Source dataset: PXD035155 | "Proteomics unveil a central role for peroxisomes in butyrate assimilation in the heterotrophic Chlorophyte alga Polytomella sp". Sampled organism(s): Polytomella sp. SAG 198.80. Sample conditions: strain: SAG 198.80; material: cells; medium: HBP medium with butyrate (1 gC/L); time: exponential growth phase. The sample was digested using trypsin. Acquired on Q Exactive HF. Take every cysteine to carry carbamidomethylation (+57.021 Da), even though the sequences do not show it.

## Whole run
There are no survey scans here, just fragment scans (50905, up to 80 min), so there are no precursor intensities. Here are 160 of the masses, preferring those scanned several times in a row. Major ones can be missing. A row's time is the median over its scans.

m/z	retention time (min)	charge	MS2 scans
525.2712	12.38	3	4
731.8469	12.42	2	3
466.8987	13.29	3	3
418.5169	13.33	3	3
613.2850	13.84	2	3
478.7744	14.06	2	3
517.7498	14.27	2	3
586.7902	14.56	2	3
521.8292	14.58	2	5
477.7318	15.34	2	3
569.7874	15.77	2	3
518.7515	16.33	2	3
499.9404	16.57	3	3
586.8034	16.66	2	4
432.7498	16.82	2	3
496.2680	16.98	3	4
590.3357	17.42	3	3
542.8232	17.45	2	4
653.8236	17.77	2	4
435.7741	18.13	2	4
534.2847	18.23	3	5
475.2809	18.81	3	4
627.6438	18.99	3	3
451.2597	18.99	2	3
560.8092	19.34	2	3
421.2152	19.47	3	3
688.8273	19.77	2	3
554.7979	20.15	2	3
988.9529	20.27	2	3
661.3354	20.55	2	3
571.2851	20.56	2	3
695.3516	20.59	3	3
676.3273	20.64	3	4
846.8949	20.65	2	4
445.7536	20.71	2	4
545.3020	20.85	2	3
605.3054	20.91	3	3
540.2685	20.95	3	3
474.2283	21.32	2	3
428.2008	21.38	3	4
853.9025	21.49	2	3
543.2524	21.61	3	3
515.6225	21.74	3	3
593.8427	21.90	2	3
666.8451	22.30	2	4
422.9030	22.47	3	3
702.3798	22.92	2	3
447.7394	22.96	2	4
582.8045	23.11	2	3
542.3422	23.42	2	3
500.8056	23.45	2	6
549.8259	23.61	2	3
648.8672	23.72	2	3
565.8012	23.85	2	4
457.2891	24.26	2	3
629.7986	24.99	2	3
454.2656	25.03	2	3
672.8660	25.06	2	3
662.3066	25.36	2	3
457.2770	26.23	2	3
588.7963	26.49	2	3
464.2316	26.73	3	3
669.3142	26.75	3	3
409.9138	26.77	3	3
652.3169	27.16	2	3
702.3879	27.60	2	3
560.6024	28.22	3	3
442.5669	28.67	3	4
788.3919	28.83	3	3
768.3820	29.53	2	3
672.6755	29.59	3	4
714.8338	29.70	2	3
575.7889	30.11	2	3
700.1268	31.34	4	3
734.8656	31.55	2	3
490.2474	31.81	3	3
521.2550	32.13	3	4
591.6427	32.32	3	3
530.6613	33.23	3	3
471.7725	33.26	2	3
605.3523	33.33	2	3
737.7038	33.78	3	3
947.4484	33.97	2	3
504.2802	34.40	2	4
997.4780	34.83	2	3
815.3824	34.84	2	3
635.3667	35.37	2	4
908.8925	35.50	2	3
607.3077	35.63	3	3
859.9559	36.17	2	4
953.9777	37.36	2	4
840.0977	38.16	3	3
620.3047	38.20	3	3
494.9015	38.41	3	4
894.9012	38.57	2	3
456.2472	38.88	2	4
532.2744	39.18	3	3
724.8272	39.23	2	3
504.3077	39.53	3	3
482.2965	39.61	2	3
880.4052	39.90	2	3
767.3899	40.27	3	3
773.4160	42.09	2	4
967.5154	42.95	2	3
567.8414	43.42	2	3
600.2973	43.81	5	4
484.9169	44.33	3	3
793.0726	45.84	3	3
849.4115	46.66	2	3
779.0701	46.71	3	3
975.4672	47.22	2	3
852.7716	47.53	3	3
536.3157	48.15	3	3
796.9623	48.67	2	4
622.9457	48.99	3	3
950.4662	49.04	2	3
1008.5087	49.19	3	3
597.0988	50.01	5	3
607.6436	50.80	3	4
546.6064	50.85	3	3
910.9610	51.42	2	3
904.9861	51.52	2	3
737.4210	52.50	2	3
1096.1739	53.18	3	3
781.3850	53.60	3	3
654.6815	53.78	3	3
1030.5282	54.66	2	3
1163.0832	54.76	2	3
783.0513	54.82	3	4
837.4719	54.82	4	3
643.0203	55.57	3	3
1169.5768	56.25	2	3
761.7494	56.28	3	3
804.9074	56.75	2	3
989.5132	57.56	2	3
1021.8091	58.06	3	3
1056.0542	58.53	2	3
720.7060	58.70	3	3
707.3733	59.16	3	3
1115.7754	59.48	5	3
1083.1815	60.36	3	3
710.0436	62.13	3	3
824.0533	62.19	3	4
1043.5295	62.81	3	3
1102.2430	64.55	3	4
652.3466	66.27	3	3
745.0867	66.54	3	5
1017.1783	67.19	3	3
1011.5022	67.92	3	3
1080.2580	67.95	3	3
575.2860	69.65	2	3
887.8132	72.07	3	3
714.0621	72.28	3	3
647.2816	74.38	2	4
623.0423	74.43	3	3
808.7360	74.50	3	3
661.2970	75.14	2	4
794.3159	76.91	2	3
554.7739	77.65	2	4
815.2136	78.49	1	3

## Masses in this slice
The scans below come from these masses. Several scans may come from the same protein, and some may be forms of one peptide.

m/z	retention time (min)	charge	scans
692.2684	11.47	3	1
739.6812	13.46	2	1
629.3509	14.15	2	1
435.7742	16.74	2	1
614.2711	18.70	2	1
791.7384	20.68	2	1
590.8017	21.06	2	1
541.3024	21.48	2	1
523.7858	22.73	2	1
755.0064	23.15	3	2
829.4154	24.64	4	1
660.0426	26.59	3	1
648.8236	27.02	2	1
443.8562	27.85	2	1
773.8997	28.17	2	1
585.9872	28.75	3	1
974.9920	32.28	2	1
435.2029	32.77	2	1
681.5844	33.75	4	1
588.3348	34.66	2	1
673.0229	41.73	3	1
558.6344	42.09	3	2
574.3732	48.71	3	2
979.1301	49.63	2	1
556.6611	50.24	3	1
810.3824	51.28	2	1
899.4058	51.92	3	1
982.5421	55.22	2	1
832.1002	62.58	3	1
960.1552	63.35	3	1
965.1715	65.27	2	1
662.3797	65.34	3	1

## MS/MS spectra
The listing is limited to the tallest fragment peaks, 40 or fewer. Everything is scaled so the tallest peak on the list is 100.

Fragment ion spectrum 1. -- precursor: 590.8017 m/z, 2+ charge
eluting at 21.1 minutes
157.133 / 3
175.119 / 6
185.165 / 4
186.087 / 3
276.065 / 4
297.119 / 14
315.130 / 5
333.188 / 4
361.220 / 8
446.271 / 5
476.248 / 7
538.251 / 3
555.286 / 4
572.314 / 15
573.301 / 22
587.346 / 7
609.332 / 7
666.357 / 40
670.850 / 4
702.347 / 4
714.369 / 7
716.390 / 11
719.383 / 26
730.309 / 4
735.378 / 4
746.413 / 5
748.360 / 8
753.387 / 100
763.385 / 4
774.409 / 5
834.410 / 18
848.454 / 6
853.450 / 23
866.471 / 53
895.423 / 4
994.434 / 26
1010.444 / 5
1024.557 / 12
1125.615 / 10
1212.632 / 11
Marked peaks: 175.119 y1 +R, 333.188 y3 +SA, 446.271 y4 +L, 609.332 y5 +Y, 666.357 y6 +G, 753.387 y7 +S, 866.471 y8 +L, 315.130 b3 +EGQ, 735.378 y7-H2O, 848.454 y8-H2O, 297.119 b3-H2O, 186.087 GQ internal
Top candidate: EGQLSGYLSAR
Confidence: 0.99

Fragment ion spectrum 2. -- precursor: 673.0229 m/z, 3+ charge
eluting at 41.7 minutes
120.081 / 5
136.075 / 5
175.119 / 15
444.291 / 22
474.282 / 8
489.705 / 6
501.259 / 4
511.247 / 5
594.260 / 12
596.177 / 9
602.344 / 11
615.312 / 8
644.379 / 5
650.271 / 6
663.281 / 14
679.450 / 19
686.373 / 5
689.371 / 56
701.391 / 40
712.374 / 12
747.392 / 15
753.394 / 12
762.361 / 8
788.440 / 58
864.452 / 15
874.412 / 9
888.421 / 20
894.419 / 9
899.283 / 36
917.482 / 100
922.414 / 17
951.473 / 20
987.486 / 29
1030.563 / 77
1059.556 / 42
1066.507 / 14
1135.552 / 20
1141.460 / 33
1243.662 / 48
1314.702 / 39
Marked peaks: no assignments
Top candidate: no confident match

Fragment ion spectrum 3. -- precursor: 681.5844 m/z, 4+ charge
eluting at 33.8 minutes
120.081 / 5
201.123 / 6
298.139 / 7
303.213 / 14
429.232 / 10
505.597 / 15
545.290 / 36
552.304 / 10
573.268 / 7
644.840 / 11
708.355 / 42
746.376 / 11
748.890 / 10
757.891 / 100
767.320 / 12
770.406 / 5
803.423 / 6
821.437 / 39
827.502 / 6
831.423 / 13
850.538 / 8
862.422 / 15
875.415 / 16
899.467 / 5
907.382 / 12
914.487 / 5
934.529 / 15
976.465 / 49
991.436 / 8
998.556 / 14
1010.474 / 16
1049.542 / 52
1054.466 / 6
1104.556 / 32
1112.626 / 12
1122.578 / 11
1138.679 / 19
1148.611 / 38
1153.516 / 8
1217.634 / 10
Marked peaks: 303.213 y2 +KR, 746.376 y6, 875.415 y7 +E, 976.465 y8 +T, 1104.556 y9 +K, 1217.634 y10 +L, 644.840 y11^2 +A, 757.891 y13^2 +PE, 505.597 y13^3, 831.423 y14^2 +F, 1010.474 y18^2, 991.436 b10, 748.890 y13-H2O^2, 573.268 b6-H2O, 201.123 SL internal, 298.139 PEA internal, 120.081 Imm-F
Top candidate: M(ox)AALTSLGDDAFPEALKTEQEADKR
Confidence: 0.90
Likely also present: ITVDIIYPATEK (2+), giving 429.232 b4, 545.290 y5, 708.355 y6, 821.437 y7, 1049.542 y9, 1148.611 y10

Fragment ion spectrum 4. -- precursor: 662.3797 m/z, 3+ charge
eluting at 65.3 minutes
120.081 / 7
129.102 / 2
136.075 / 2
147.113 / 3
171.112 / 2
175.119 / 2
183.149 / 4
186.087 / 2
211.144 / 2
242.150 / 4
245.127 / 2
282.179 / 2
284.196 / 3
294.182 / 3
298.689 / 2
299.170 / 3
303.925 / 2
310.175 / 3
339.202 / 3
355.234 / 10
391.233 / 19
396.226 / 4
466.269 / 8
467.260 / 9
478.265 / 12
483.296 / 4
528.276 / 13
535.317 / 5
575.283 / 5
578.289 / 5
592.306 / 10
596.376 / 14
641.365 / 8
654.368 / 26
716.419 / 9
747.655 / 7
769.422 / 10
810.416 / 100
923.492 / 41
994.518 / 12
Marked peaks: 147.113 y1 +K, 294.182 y2 +F, 391.233 y3 +P, 478.265 y4 +S, 592.306 y5 +N, 810.416 y7 +FA, 923.492 y8 +L, 994.518 y9 +A, 171.112 b2 +IG, 284.196 b3 +L, 355.234 b4 +A, 596.376 b6 +LQ, 129.102 y1-H2O, 575.283 y5-NH3, 183.149 PI-CO internal, 186.087 AN internal, 211.144 PI internal, 242.150 LQ internal, 245.127 PF internal, 282.179 PIA internal, 299.170 IAN internal, 339.202 LQP internal, 396.226 PIAN internal, 467.260 PIANA internal, 120.081 Imm-F
Top candidate: IGLALQPIANALFANSPFK
Confidence: 0.98

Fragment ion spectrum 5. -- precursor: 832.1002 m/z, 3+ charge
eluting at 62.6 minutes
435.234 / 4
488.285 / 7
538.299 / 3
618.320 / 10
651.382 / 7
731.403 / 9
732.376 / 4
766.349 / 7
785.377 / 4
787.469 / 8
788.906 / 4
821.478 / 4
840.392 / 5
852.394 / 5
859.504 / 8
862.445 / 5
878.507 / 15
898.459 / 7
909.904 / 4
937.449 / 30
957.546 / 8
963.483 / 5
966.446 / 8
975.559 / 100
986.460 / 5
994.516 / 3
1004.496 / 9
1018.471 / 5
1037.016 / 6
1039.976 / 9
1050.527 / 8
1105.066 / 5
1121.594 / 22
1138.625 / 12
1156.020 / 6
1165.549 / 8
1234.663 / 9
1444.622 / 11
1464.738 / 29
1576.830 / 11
Marked peaks: 538.299 y4, 651.382 y5 +L, 821.478 y7 +GL, 878.507 y8 +G, 975.559 y9 +P, 488.285 y9^2, 1138.625 y10 +Y, 785.377 b7, 898.459 b8 +L, 957.546 y9-H2O, 1121.594 y10-NH3, 994.516 b9-NH3
Top candidate: SQVDQLNLLDETYPGGLLSYIR
Confidence: 0.90

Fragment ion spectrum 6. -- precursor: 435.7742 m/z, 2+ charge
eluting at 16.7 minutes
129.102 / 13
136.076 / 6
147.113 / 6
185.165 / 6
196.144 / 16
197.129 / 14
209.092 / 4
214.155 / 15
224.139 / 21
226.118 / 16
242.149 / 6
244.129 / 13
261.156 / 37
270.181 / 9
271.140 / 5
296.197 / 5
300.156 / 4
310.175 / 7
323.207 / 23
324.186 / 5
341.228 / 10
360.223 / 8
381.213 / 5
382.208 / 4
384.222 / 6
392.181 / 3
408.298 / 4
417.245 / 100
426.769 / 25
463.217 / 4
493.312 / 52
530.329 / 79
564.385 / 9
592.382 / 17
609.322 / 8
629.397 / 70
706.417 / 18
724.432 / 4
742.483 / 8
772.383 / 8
Marked peaks: 147.113 y1 +K, 261.156 y2 +N, 360.223 y3 +V, 417.245 y4 +G, 530.329 y5 +L, 629.397 y6 +V, 742.483 y7 +L, 242.149 b2 +QL, 724.432 b7, 129.102 y1-H2O, 244.129 y2-NH3, 224.139 b2-H2O, 323.207 b3-H2O, 493.312 b5-H2O, 592.382 b6-H2O, 706.417 b7-H2O, 214.155 a2, 426.769 precursor-H2O^2, 270.181 VLG internal, 271.140 GVN internal, 384.222 LGVN internal
Top candidate: QLVLGVNK
Confidence: 0.40
Other possibilities: QLLVGVNK [0.35]; something else [0.25]

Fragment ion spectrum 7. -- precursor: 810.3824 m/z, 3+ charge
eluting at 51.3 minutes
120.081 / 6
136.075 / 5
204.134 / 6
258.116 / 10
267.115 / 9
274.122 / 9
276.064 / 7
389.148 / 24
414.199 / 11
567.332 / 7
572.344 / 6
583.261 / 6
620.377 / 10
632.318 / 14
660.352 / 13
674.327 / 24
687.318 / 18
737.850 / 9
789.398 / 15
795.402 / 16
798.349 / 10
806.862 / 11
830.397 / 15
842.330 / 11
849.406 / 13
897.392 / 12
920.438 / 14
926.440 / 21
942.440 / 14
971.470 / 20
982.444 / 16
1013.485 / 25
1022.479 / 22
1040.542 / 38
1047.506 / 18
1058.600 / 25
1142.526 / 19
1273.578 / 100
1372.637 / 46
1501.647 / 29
Marked peaks: 204.134 y2 +GK, 660.352 y6, 789.398 y7 +E, 926.440 y8 +H, 1013.485 y9 +S, 1142.526 y10 +E, 1273.578 y11 +M, 1372.637 y12 +V, 971.470 y18^2, 274.122 b2 +LC, 389.148 b3 +D, 687.318 b7, 806.862 y14-NH3^2, 276.064 CD internal
Top candidate: LCDVGAAIQEVMESHEVELDGK
Confidence: 0.99

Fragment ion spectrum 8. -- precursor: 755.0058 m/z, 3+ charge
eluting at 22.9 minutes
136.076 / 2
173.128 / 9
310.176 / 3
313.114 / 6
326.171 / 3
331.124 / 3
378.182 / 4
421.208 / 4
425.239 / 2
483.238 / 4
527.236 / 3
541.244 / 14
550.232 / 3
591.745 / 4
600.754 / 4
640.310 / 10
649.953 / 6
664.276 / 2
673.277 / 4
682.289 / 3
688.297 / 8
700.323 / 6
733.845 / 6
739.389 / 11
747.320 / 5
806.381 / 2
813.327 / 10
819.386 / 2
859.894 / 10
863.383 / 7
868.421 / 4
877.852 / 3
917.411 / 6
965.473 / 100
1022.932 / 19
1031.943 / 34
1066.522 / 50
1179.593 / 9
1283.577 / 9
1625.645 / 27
Marked peaks: no assignments
Top candidate: no reliable match
Part of the spectrum fits: ADGSITPEVVYCAK (2+), giving 331.124 b4, 378.182 y3, 541.244 y4, 640.310 y5, 868.421 y7, 965.473 y8, 1066.522 y9

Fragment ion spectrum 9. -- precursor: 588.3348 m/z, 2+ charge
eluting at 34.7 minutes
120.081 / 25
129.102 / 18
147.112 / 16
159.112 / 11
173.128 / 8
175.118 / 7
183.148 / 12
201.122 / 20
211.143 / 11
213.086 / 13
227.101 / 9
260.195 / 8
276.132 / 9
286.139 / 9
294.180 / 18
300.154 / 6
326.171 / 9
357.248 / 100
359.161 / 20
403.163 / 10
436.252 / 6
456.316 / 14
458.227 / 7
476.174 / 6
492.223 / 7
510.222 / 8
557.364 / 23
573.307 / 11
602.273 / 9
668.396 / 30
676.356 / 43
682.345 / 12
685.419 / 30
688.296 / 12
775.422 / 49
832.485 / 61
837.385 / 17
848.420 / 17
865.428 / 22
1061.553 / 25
Marked peaks: 147.112 y1 +K, 260.195 y2 +I, 357.248 y3 +P, 456.316 y4 +V, 557.364 y5 +T, 685.419 y6 +Q, 832.485 y7 +F, 129.102 y1-H2O, 668.396 y6-NH3, 213.086 b2-H2O, 326.171 b3-H2O, 602.273 b5-NH3, 173.128 TV-CO internal, 183.148 PI-CO internal, 201.122 TV internal, 211.143 PI internal, 276.132 FQ internal, 120.081 Imm-F
Top candidate: ETLFQTVPIK
Confidence: 0.99

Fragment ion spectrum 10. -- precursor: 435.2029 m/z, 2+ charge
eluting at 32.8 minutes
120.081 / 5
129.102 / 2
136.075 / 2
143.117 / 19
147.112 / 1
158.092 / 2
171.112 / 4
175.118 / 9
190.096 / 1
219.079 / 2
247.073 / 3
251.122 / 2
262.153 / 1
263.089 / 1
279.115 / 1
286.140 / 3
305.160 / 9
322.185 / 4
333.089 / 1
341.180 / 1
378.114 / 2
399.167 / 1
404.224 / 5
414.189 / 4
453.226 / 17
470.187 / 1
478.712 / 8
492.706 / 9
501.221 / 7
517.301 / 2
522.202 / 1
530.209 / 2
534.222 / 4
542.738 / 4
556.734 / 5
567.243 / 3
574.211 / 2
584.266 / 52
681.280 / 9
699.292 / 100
Marked peaks: 175.118 y1 +R, 322.185 y2 +F, 453.226 y3 +M, 584.266 y4 +M, 699.292 y5 +D, 171.112 b2 +GL, 286.140 b3 +D, 158.092 y1-NH3, 305.160 y2-NH3, 567.243 y4-NH3, 681.280 y5-H2O, 399.167 b4-H2O, 530.209 b5-H2O, 143.117 a2, 219.079 DM-CO internal, 247.073 DM internal, 251.122 MF-CO internal, 263.089 MM internal, 279.115 MF internal, 378.114 DMM internal, 120.081 Imm-F
Top candidate: GLDMMFR
Confidence: 0.99

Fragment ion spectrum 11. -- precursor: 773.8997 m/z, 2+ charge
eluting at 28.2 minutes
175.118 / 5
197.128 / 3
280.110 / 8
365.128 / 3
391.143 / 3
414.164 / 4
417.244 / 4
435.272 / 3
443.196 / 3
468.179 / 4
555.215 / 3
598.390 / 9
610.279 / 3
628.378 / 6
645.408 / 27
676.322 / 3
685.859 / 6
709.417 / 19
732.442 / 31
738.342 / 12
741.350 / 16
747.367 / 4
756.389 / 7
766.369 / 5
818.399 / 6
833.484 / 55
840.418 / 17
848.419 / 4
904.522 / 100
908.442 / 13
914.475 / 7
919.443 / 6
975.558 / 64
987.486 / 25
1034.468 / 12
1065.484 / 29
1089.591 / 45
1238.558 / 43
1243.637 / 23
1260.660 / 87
Marked peaks: 175.118 y1 +R, 435.272 y3 +LF, 645.408 y5 +PL, 732.442 y6 +S, 833.484 y7 +T, 417.244 y7^2, 904.522 y8 +A, 975.558 y9 +A, 1089.591 y10 +N, 1260.660 y12 +GN, 628.378 y5-NH3, 1243.637 y12-NH3, 685.859 y13-H2O^2, 555.215 b6-NH3
Top candidate: SAQGNNAATSPLLFR
Confidence: 0.99

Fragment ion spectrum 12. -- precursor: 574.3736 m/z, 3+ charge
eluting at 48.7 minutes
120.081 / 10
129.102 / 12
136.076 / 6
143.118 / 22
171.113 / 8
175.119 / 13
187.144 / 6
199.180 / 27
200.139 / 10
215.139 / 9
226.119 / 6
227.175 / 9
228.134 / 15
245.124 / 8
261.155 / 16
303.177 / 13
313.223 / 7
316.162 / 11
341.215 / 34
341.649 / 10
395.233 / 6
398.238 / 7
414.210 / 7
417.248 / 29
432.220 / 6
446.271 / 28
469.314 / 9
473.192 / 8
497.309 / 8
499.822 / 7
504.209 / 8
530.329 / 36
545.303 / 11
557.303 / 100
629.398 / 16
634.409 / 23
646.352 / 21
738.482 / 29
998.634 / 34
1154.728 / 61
Marked peaks: 261.155 y2 +NK, 417.248 y4 +GV, 629.398 y6 +LV, 998.634 y9 +KQL, 499.822 y9^2, 1154.728 y11 +GV, 634.409 y12^2 +L, 227.175 b2 +LL, 341.215 b3 +N, 129.102 y1-H2O, 199.180 a2, 313.223 a3, 398.238 NLLG internal, 469.314 VKQL internal
Top candidate: LLNLLGVKQLLVGVNK
Confidence: 0.98

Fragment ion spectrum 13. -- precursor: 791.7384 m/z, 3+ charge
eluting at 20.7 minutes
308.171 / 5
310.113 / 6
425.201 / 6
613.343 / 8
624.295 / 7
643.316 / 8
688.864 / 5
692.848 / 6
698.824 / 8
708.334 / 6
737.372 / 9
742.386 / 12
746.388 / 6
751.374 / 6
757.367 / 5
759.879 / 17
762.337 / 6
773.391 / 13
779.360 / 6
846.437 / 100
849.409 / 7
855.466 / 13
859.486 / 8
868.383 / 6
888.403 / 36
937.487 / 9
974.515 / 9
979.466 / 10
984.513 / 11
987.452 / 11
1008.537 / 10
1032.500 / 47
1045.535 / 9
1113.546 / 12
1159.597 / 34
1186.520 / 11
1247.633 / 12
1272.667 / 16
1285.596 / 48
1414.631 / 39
Marked peaks: 425.201 y3 +YDK, 624.295 y5 +AQ, 737.372 y6 +L, 937.487 y8 +SL, 1008.537 y9 +A, 1032.500 y19^2, 308.171 b3 +AVH, 779.360 b8
Top candidate: AVHPASSELNNDKASLLAQYDK isolated at M+2
Confidence: 0.90

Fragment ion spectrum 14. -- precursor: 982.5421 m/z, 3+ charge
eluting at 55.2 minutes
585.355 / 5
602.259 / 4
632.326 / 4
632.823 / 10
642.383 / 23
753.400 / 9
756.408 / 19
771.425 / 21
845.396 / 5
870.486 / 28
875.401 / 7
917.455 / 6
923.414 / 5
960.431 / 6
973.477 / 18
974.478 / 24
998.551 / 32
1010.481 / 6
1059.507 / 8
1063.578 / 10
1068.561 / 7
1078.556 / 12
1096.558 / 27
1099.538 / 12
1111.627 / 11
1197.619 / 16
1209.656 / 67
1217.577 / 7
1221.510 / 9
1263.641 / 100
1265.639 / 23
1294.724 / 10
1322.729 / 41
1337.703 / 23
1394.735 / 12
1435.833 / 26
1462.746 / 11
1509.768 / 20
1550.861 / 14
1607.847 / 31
Marked peaks: 585.355 y5, 642.383 y6 +G, 771.425 y7 +E, 870.486 y8 +V, 998.551 y9 +Q, 1111.627 y10 +I, 1337.703 y12 +PE, 1394.735 y13 +G, 1509.768 y14 +D, 756.408 b7, 1096.558 b11, 1209.656 b12 +L, 1322.729 b13 +I, 1435.833 b14 +L, 1550.861 b15 +D, 1607.847 b16 +G, 753.400 y7-H2O, 1078.556 b11-H2O
Top candidate: FGSITLHPGSVLILDGPEIQVEGPLEVK isolated at M+1
Confidence: 0.90

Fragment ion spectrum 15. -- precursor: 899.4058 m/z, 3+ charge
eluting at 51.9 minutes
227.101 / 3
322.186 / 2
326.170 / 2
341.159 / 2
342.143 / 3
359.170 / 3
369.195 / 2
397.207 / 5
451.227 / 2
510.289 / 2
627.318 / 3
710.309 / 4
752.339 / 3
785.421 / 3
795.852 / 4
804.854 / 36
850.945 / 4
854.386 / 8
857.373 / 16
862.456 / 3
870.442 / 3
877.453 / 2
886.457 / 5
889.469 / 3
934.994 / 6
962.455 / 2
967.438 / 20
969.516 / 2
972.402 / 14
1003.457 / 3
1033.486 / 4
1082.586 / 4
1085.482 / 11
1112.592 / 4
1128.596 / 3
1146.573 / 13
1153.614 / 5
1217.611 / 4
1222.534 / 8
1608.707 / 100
Marked peaks: 322.186 y2 +FR, 451.227 y3 +E, 710.309 y6 +GSD, 857.373 y7 +F, 972.402 y8 +D, 1085.482 y9 +L, 1222.534 y10 +H, 1608.707 y14, 804.854 y14^2, 854.386 y15^2 +V, 967.438 y17^2 +PE, 359.170 b3 +NPF, 795.852 y14-H2O^2, 341.159 b3-H2O, 342.143 b3-NH3, 227.101 PE internal, 326.170 PEV internal
Top candidate: NPFEGFAPEVPMGTHLDFGSDEFR
Confidence: 0.90
Likely also present: ALFM(ox)TALM(ox)TGFAIYSK (2+), giving 397.207 y3, 510.289 y4, 886.457 y8, 1146.573 y10, 1217.611 y11

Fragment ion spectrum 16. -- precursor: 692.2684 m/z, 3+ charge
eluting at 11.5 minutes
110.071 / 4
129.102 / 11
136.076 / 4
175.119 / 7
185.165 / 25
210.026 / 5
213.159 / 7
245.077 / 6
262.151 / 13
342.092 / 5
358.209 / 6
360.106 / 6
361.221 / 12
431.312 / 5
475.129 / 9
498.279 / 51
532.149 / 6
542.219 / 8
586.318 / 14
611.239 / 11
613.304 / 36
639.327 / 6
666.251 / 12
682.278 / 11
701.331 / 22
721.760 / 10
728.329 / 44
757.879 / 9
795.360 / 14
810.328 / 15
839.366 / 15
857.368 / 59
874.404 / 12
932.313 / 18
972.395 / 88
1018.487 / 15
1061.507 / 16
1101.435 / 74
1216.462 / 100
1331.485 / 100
Marked peaks: 175.119 y1 +R, 262.151 y2 +S, 361.221 y3 +V, 498.279 y4 +H, 613.304 y5 +D, 728.329 y6 +D, 857.368 y7 +E, 972.395 y8 +D, 1101.435 y9 +E, 1216.462 y10 +D, 1331.485 y11 +D, 666.251 y11^2, 213.159 b2 +VL, 839.366 y7-H2O, 542.219 y9-H2O^2, 721.760 y12-H2O^2, 185.165 a2, 245.077 DE internal, 475.129 DDDE internal, 110.071 Imm-H
Top candidate: VLGDDDEDDEDEDDHVSR
Confidence: 0.99

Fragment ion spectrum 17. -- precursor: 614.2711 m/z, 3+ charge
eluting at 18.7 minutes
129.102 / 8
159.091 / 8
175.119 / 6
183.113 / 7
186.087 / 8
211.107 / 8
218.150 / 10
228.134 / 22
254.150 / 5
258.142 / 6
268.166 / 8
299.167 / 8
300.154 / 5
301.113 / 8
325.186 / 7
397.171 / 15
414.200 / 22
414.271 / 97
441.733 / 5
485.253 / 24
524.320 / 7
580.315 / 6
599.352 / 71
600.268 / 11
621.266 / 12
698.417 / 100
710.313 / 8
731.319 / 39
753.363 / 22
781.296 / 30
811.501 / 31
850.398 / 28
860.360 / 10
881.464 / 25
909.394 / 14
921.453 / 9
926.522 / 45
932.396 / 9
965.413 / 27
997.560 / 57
Marked peaks: 175.119 y1 +R, 485.253 y3 +FY, 600.268 y4 +D, 731.319 y5 +M, 860.360 y6 +E, 909.394 b10
Top candidate: AGAPTHSATDAEMDFYR isolated at M+1
Confidence: 0.90

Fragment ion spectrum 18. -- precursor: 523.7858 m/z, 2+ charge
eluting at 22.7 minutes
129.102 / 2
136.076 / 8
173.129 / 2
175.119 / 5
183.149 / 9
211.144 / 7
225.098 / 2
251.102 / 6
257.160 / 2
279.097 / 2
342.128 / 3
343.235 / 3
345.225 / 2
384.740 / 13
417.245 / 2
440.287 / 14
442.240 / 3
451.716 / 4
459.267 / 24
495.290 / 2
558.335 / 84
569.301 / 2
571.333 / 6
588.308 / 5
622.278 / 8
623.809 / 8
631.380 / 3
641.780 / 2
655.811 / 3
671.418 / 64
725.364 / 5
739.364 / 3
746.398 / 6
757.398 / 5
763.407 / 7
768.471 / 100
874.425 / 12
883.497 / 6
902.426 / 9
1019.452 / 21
Marked peaks: 175.119 y1 +R, 345.225 y3 +AV, 459.267 y4 +N, 558.335 y5 +V, 671.418 y6 +L, 768.471 y7 +P, 384.740 y7^2, 883.497 y8 +D, 279.097 b2 +YD, 588.308 b5 +PLV, 257.160 y2-NH3, 442.240 y4-NH3, 251.102 a2, 183.149 PL-CO internal, 211.144 PL internal, 495.290 PLVNA internal, 136.076 Imm-Y
Top candidate: YDPLVNAVR
Confidence: 0.99

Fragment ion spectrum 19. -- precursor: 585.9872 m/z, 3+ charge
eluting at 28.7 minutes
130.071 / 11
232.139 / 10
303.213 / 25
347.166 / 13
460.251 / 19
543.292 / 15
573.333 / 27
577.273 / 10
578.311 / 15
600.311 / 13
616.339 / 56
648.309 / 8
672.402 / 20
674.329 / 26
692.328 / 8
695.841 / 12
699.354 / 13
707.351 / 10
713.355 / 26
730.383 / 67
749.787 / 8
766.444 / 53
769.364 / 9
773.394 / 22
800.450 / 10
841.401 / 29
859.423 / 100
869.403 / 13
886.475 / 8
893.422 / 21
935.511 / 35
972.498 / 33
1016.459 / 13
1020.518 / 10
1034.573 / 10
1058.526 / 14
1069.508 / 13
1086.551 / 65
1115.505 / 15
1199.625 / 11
Marked peaks: 303.213 y2 +KR, 616.339 y5 +PTD, 730.383 y6 +N, 859.423 y7 +E, 972.498 y8 +I, 1086.551 y9 +N, 1199.625 y10 +L, 600.311 y10^2, 713.355 y6-NH3, 841.401 y7-H2O, 1069.508 y9-NH3, 766.444 b7-H2O
Top candidate: QLLTTLNIENPTDKR
Confidence: 0.90

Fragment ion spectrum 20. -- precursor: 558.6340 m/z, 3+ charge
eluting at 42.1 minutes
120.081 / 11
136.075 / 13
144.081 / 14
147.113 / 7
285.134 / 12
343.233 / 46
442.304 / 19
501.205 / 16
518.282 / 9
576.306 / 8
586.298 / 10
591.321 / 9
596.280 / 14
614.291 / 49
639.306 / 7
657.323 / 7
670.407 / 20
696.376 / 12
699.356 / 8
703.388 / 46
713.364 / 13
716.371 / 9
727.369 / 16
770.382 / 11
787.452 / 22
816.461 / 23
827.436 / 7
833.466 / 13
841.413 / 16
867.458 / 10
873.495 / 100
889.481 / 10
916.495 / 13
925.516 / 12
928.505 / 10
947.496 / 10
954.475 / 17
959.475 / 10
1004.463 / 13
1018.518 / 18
Marked peaks: 147.113 y1 +K, 343.233 y3 +PV, 442.304 y4 +V, 670.407 y6 +ID, 833.466 y7 +Y, 947.496 y8 +N, 285.134 b2 +FH, 501.205 b4 +SE, 614.291 b5 +L, 727.369 b6 +L, 841.413 b7 +N, 1004.463 b8 +Y, 816.461 y7-NH3, 596.280 b5-H2O, 657.323 b11-H2O^2, 586.298 a5, 120.081 Imm-F, 136.075 Imm-Y
Top candidate: FHSELLNYIDVPVK
Confidence: 0.99

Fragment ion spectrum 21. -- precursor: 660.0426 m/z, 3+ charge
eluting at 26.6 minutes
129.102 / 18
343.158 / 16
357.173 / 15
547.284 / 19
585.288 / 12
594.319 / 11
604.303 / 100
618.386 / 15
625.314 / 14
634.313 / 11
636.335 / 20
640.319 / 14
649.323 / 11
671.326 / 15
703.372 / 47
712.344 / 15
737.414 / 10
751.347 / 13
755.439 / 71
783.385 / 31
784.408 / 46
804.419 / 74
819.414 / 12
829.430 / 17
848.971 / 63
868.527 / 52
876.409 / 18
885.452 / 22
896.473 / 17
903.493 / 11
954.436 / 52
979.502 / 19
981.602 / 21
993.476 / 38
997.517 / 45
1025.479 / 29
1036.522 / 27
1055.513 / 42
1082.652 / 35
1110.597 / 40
Marked peaks: 737.414 y7, 129.102 y1-H2O
Top candidate: AAFVLVAGGLGERLGYSGIK
Confidence: 0.50
Other possibilities: something else [0.50]

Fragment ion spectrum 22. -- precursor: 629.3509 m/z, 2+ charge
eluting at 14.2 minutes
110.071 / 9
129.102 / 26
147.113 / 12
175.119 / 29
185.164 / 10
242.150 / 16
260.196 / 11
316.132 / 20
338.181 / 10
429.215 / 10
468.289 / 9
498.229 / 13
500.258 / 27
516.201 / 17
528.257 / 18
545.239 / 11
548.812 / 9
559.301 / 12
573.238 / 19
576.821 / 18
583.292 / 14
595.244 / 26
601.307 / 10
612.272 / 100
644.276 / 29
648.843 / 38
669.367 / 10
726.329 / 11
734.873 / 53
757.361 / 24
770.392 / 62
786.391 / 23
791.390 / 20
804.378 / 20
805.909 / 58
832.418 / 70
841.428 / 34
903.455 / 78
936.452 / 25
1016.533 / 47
Marked peaks: 147.113 y1 +K, 260.196 y2 +L, 468.289 y4 +HA, 669.367 y6 +NS, 832.418 y7 +Y, 903.455 y8 +A, 1016.533 y9 +L, 242.150 b3 +AAV, 129.102 y1-H2O, 500.258 y9-NH3^2, 110.071 Imm-H
Top candidate: AAVLAYNSHALK
Confidence: 0.99

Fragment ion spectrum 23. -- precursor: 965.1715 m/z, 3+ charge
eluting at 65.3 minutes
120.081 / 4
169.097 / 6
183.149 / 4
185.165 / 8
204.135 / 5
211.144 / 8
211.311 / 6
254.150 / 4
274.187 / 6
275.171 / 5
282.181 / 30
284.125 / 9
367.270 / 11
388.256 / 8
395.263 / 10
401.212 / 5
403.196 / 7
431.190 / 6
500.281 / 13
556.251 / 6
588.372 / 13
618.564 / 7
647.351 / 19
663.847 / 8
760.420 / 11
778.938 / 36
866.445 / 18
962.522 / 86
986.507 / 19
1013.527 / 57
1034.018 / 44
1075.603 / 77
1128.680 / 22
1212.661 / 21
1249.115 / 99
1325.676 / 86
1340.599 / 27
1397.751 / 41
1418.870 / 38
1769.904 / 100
Marked peaks: 274.187 y2 +VR, 500.281 y4 +PE, 647.351 y5 +F, 962.522 y8 +TTI, 1075.603 y9 +L, 1212.661 y10 +H, 1397.751 y12 +AN, 1769.904 y15 +ADW, 1034.018 y18^2 +PSI, 1249.115 y22^2, 211.144 b2 +LP, 282.181 b3 +A, 395.263 b4 +L, 183.149 a2, 367.270 a4, 169.097 PA internal, 284.125 PGE internal, 431.190 PGEF internal, 120.081 Imm-F
Top candidate: LPALPGEFPSIADWANHLTTIFPEVR isolated at M+2
Confidence: 0.90

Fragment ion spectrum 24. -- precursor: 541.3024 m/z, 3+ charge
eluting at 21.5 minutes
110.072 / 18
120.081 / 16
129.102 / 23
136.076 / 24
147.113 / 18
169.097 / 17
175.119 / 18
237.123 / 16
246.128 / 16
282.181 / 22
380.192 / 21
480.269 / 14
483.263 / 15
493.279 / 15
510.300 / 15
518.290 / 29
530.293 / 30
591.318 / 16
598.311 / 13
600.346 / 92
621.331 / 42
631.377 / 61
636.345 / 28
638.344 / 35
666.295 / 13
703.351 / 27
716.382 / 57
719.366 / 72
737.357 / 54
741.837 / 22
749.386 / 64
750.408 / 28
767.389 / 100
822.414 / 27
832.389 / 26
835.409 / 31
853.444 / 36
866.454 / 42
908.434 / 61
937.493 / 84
Marked peaks: 147.113 y1 +K, 518.290 y5, 631.377 y6 +L, 380.192 b3 +IHE, 493.279 b4 +L, 621.331 b5 +Q, 749.386 b6 +Q, 129.102 y1-H2O, 110.072 Imm-H
Top candidate: IHELQQELLAAQTK
Confidence: 0.99

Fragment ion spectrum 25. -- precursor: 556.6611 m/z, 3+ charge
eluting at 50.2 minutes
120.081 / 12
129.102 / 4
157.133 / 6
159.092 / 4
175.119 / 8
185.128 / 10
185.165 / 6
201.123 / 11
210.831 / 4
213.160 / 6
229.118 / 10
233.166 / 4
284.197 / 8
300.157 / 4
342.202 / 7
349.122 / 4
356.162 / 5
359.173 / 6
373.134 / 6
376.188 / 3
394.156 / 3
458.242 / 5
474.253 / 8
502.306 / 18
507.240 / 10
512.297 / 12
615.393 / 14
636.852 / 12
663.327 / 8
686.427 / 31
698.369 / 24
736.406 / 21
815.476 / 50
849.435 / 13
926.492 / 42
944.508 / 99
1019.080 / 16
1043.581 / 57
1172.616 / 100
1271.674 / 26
Marked peaks: 175.119 y1 +R, 502.306 y4 +AQK, 615.393 y5 +I, 686.427 y6 +A, 815.476 y7 +E, 944.508 y8 +E, 1043.581 y9 +V, 1172.616 y10 +E, 1271.674 y11 +V, 185.128 b2 +IA, 284.197 b3 +V, 926.492 y8-H2O, 157.133 a2, 185.165 VI-CO internal, 201.123 VE-CO internal, 213.160 VI internal, 229.118 VE internal, 342.202 IVE internal
Top candidate: IAVIVEVEEAIAQKR
Confidence: 0.99

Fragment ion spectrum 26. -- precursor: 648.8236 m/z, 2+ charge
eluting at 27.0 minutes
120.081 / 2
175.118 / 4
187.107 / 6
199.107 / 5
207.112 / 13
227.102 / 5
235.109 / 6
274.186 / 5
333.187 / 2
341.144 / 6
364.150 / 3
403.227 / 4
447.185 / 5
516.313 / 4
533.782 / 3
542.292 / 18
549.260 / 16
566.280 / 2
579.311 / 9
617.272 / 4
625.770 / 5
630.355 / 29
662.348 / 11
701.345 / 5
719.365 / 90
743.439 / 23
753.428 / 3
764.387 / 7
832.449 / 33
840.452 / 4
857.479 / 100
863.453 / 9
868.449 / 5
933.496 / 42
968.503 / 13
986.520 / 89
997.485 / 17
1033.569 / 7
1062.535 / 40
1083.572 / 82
Marked peaks: 175.118 y1 +R, 333.187 y3 +AS, 549.260 y5 +SE, 662.348 y6 +L, 719.365 y7 +G, 832.449 y8 +L, 933.496 y9 +T, 1062.535 y10 +E, 235.109 b2 +SF, 364.150 b3 +E, 447.185 b4-H2O, 207.112 a2, 120.081 Imm-F
Top candidate: SFETLGLSEASR
Confidence: 0.99
Likely also present: DVPENLNIEVR (2+), giving 274.186 y2, 403.227 y3, 516.313 y4, 630.355 y5, 743.439 y6, 857.479 y7, 986.520 y8, 1083.572 y9

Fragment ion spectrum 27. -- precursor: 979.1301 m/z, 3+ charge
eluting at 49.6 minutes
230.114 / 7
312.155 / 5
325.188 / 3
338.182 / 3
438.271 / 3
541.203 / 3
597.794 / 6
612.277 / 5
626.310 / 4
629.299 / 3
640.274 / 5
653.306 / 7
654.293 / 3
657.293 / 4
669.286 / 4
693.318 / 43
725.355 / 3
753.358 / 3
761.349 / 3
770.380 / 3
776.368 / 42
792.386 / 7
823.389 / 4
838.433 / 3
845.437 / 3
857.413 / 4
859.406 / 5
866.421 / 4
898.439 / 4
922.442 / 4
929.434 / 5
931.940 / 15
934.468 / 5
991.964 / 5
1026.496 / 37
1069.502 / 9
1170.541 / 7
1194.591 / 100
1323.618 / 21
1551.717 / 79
Marked peaks: 338.182 y2 +YR, 693.318 y5 +PEE, 792.386 y6 +V, 929.434 y7 +H, 1026.496 y8 +P, 1194.591 y10 +PA, 597.794 y10^2, 1323.618 y11 +E, 1551.717 y13 +PM, 776.368 y13^2, 931.940 y16^2 +PVD, 657.293 b6, 770.380 b7 +I, 653.306 y11-H2O^2, 640.274 b6-NH3, 753.358 b7-NH3, 629.299 a6, 312.155 DPV internal, 669.286 PVDPME internal
Top candidate: VENAGWIWDPVDPMEPAPHVPEEYR isolated at M+2
Confidence: 0.90

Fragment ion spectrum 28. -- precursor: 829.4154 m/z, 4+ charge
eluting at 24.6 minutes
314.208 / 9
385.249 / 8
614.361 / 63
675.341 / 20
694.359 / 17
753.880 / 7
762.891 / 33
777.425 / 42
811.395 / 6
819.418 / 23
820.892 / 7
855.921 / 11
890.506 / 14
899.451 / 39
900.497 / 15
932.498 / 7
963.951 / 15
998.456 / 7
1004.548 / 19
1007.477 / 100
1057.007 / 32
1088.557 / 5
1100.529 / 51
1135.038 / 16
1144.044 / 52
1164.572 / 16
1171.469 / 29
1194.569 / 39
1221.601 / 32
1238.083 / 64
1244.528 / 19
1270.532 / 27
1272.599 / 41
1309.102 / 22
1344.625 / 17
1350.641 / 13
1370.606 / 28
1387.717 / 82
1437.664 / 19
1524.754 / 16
Marked peaks: 675.341 y6, 900.497 y8 +PK, 1088.557 y10 +ST, 1387.717 y13 +PTT, 694.359 y13^2, 1524.754 y14 +H, 762.891 y14^2, 855.921 y16^2 +AD, 899.451 y17^2 +S, 963.951 y18^2 +E, 1007.477 y19^2 +S, 1057.007 y20^2 +V, 1100.529 y21^2 +S, 1144.044 y22^2 +S, 1194.569 y23^2 +T, 1238.083 y24^2 +S, 1309.102 y26^2 +AA, 1344.625 y27^2 +A, 314.208 b3 +SIL, 385.249 b4 +A, 753.880 y14-H2O^2, 811.395 y15-H2O^2, 998.456 y19-H2O^2, 1135.038 y22-H2O^2
Top candidate: SILAIEAAASTSSVSESADHPTTSTPKPSSTQR
Confidence: 0.99

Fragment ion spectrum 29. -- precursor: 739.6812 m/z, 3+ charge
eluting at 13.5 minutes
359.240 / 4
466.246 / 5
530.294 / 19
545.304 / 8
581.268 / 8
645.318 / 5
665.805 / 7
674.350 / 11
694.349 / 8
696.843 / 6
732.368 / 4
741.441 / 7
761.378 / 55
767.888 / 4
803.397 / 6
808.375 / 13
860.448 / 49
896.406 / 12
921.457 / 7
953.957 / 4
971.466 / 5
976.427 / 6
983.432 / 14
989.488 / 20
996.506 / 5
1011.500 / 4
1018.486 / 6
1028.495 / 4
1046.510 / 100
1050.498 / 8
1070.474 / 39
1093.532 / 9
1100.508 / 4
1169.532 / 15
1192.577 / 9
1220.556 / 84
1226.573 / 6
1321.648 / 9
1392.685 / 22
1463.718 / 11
Marked peaks: 466.246 y3 +YQR, 581.268 y4 +D, 694.349 y5 +I, 896.406 y7 +SD, 983.432 y8 +S, 1070.474 y9 +S, 1169.532 y10 +V, 1321.648 b15
Top candidate: AATATTSASGTQVSSSDIDYQR
Confidence: 0.90

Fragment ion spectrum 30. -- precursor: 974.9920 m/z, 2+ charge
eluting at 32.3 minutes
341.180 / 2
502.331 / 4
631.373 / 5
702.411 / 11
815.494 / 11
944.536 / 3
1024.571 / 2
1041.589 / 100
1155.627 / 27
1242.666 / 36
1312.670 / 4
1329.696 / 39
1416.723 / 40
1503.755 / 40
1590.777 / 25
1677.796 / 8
Marked peaks: 1416.723 b13, 1503.755 b14 +S, 1590.777 b15 +S, 1677.796 b16 +S
Top candidate: SNPAYADRLISEVSSSPR
Confidence: 0.40
Other possibilities: something else [0.60]

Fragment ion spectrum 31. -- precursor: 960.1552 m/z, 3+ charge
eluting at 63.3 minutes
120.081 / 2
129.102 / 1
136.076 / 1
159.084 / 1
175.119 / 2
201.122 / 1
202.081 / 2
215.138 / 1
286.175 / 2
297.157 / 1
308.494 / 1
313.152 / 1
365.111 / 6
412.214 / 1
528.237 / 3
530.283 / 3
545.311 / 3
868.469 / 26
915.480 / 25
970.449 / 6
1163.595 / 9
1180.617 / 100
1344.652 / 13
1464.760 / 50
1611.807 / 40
Marked peaks: no assignments
Top candidate: no reliable match

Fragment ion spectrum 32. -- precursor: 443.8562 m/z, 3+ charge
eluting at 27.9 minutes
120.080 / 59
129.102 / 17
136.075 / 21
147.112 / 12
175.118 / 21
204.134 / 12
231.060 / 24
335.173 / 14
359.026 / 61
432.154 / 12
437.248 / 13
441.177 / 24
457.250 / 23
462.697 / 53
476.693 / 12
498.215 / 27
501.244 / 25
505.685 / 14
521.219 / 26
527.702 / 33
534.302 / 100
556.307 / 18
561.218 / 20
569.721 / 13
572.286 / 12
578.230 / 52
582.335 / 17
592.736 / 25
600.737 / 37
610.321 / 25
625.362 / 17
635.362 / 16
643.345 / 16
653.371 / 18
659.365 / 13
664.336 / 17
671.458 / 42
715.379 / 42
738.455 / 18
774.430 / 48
Marked peaks: no assignments
Top candidate: no peptide assigned

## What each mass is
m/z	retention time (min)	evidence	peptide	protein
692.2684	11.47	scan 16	VLGDDDEDDEDEDDHVSR	Translation initiation factor eIF2B subunit gamma (A0A7S0YP38)
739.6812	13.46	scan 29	AATATTSASGTQVSSSDIDYQR	DNA-directed RNA polymerase I subunit RPA1 (A0A7S0UZU6)
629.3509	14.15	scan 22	AAVLAYNSHALK	ATP-dependent RNA helicase (A0A7S0V161)
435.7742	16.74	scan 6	QLVLGVNK (only a guess)	-
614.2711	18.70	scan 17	AGAPTHSATDAEMDFYR isolated at M+1	UTP-monosaccharide-1-phosphate uridylyltransferase (A0A7S0VJK7)
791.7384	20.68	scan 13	AVHPASSELNNDKASLLAQYDK isolated at M+2	MSP domain-containing protein (A0A7S0UMP2)
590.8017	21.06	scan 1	EGQLSGYLSAR	Glutamate--cysteine ligase (A0A7S0V987)
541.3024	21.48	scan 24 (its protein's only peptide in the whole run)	IHELQQELLAAQTK	Uncharacterized protein (A0A7S0YJX0) (rests on one peptide)
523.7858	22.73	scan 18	YDPLVNAVR	Methionine aminopeptidase 2 (A0A7S0YJQ9)
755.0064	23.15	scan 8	unassigned	-
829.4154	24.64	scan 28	SILAIEAAASTSSVSESADHPTTSTPKPSSTQR	UTP-monosaccharide-1-phosphate uridylyltransferase (A0A7S0VJK7)
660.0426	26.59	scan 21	AAFVLVAGGLGERLGYSGIK (uncertain)	UTP-monosaccharide-1-phosphate uridylyltransferase (A0A7S0VJK7), if the peptide is right
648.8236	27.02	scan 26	SFETLGLSEASR	UTP-monosaccharide-1-phosphate uridylyltransferase (A0A7S0VJK7)
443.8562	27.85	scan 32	unassigned	-
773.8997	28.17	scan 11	SAQGNNAATSPLLFR	PPM-type phosphatase domain-containing protein (A0A7S0VLJ0)
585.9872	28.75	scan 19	QLLTTLNIENPTDKR	MSP domain-containing protein (A0A7S0UMP2)
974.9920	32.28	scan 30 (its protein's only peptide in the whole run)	SNPAYADRLISEVSSSPR (only a guess)	Uncharacterized protein (A0A7S0YSW5), if the peptide is right (rests on one peptide)
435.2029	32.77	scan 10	GLDMMFR	Glutamate--cysteine ligase (A0A7S0V987)
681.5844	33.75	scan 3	M(ox)AALTSLGDDAFPEALKTEQEADKR	PPM-type phosphatase domain-containing protein (A0A7S0VLJ0)
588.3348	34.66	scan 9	ETLFQTVPIK	Glutamate--cysteine ligase (A0A7S0V987)
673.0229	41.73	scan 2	unassigned	-
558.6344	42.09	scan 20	FHSELLNYIDVPVK	ATP-dependent RNA helicase (A0A7S0V161)
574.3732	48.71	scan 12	LLNLLGVKQLLVGVNK	Translation elongation factor EFTu-like domain-containing protein (A0A7S0UP08)
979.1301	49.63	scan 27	VENAGWIWDPVDPMEPAPHVPEEYR isolated at M+2	UTP-monosaccharide-1-phosphate uridylyltransferase (A0A7S0VJK7)
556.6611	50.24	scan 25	IAVIVEVEEAIAQKR	UTP-monosaccharide-1-phosphate uridylyltransferase (A0A7S0VJK7)
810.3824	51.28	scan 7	LCDVGAAIQEVMESHEVELDGK	Methionine aminopeptidase 2 (A0A7S0YJQ9)
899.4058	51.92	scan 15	NPFEGFAPEVPMGTHLDFGSDEFR	UTP-monosaccharide-1-phosphate uridylyltransferase (A0A7S0VJK7)
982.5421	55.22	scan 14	FGSITLHPGSVLILDGPEIQVEGPLEVK isolated at M+1	UTP-monosaccharide-1-phosphate uridylyltransferase (A0A7S0VJK7)
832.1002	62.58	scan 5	SQVDQLNLLDETYPGGLLSYIR	UTP-monosaccharide-1-phosphate uridylyltransferase (A0A7S0VJK7)
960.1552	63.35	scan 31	unassigned	-
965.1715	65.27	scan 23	LPALPGEFPSIADWANHLTTIFPEVR isolated at M+2	Glutamate--cysteine ligase (A0A7S0V987)
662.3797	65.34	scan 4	IGLALQPIANALFANSPFK	Glutamate--cysteine ligase (A0A7S0V987)

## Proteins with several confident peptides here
- Scans 1, 4, 9, 10 and 23: 5 peptides of Glutamate--cysteine ligase (PPAR00522_LOCUS14924, A0A7S0V987, Polytomella parva). These scans cover residues 204-210, 232-261, 323-348 and 399-408 of its 483 residues.
- Scans 3 and 11: 2 peptides of PPM-type phosphatase domain-containing protein (PPAR00522_LOCUS18656, A0A7S0VLJ0, Polytomella parva). These scans cover residues 128-152 and 415-429 of its 496 residues.
- Scans 5, 14, 15, 17, 25, 26, 27 and 28: 8 peptides of UTP-monosaccharide-1-phosphate uridylyltransferase (PPAR00522_LOCUS19656, A0A7S0VJK7, Polytomella parva). These scans cover residues 95-116, 130-165, 205-237, 610-626, 743-770, 790-814 and 873-887 of its 958 residues. Scan 21 may belong here too.
- Scans 7 and 18: 2 peptides of Methionine aminopeptidase 2 (PPAR00522_LOCUS16391, A0A7S0YJQ9, Polytomella parva). These scans cover residues 272-280 and 296-317 of its 477 residues.
- Scans 13 and 19: 2 peptides of MSP domain-containing protein (PPAR00522_LOCUS792, A0A7S0UMP2, Polytomella parva). These scans cover residues 22-36 and 161-182 of its 236 residues.
- Scans 20 and 22: 2 peptides of ATP-dependent RNA helicase (PPAR00522_LOCUS13054, A0A7S0V161, Polytomella parva). These scans cover residues 368-381 and 513-524 of its 601 residues.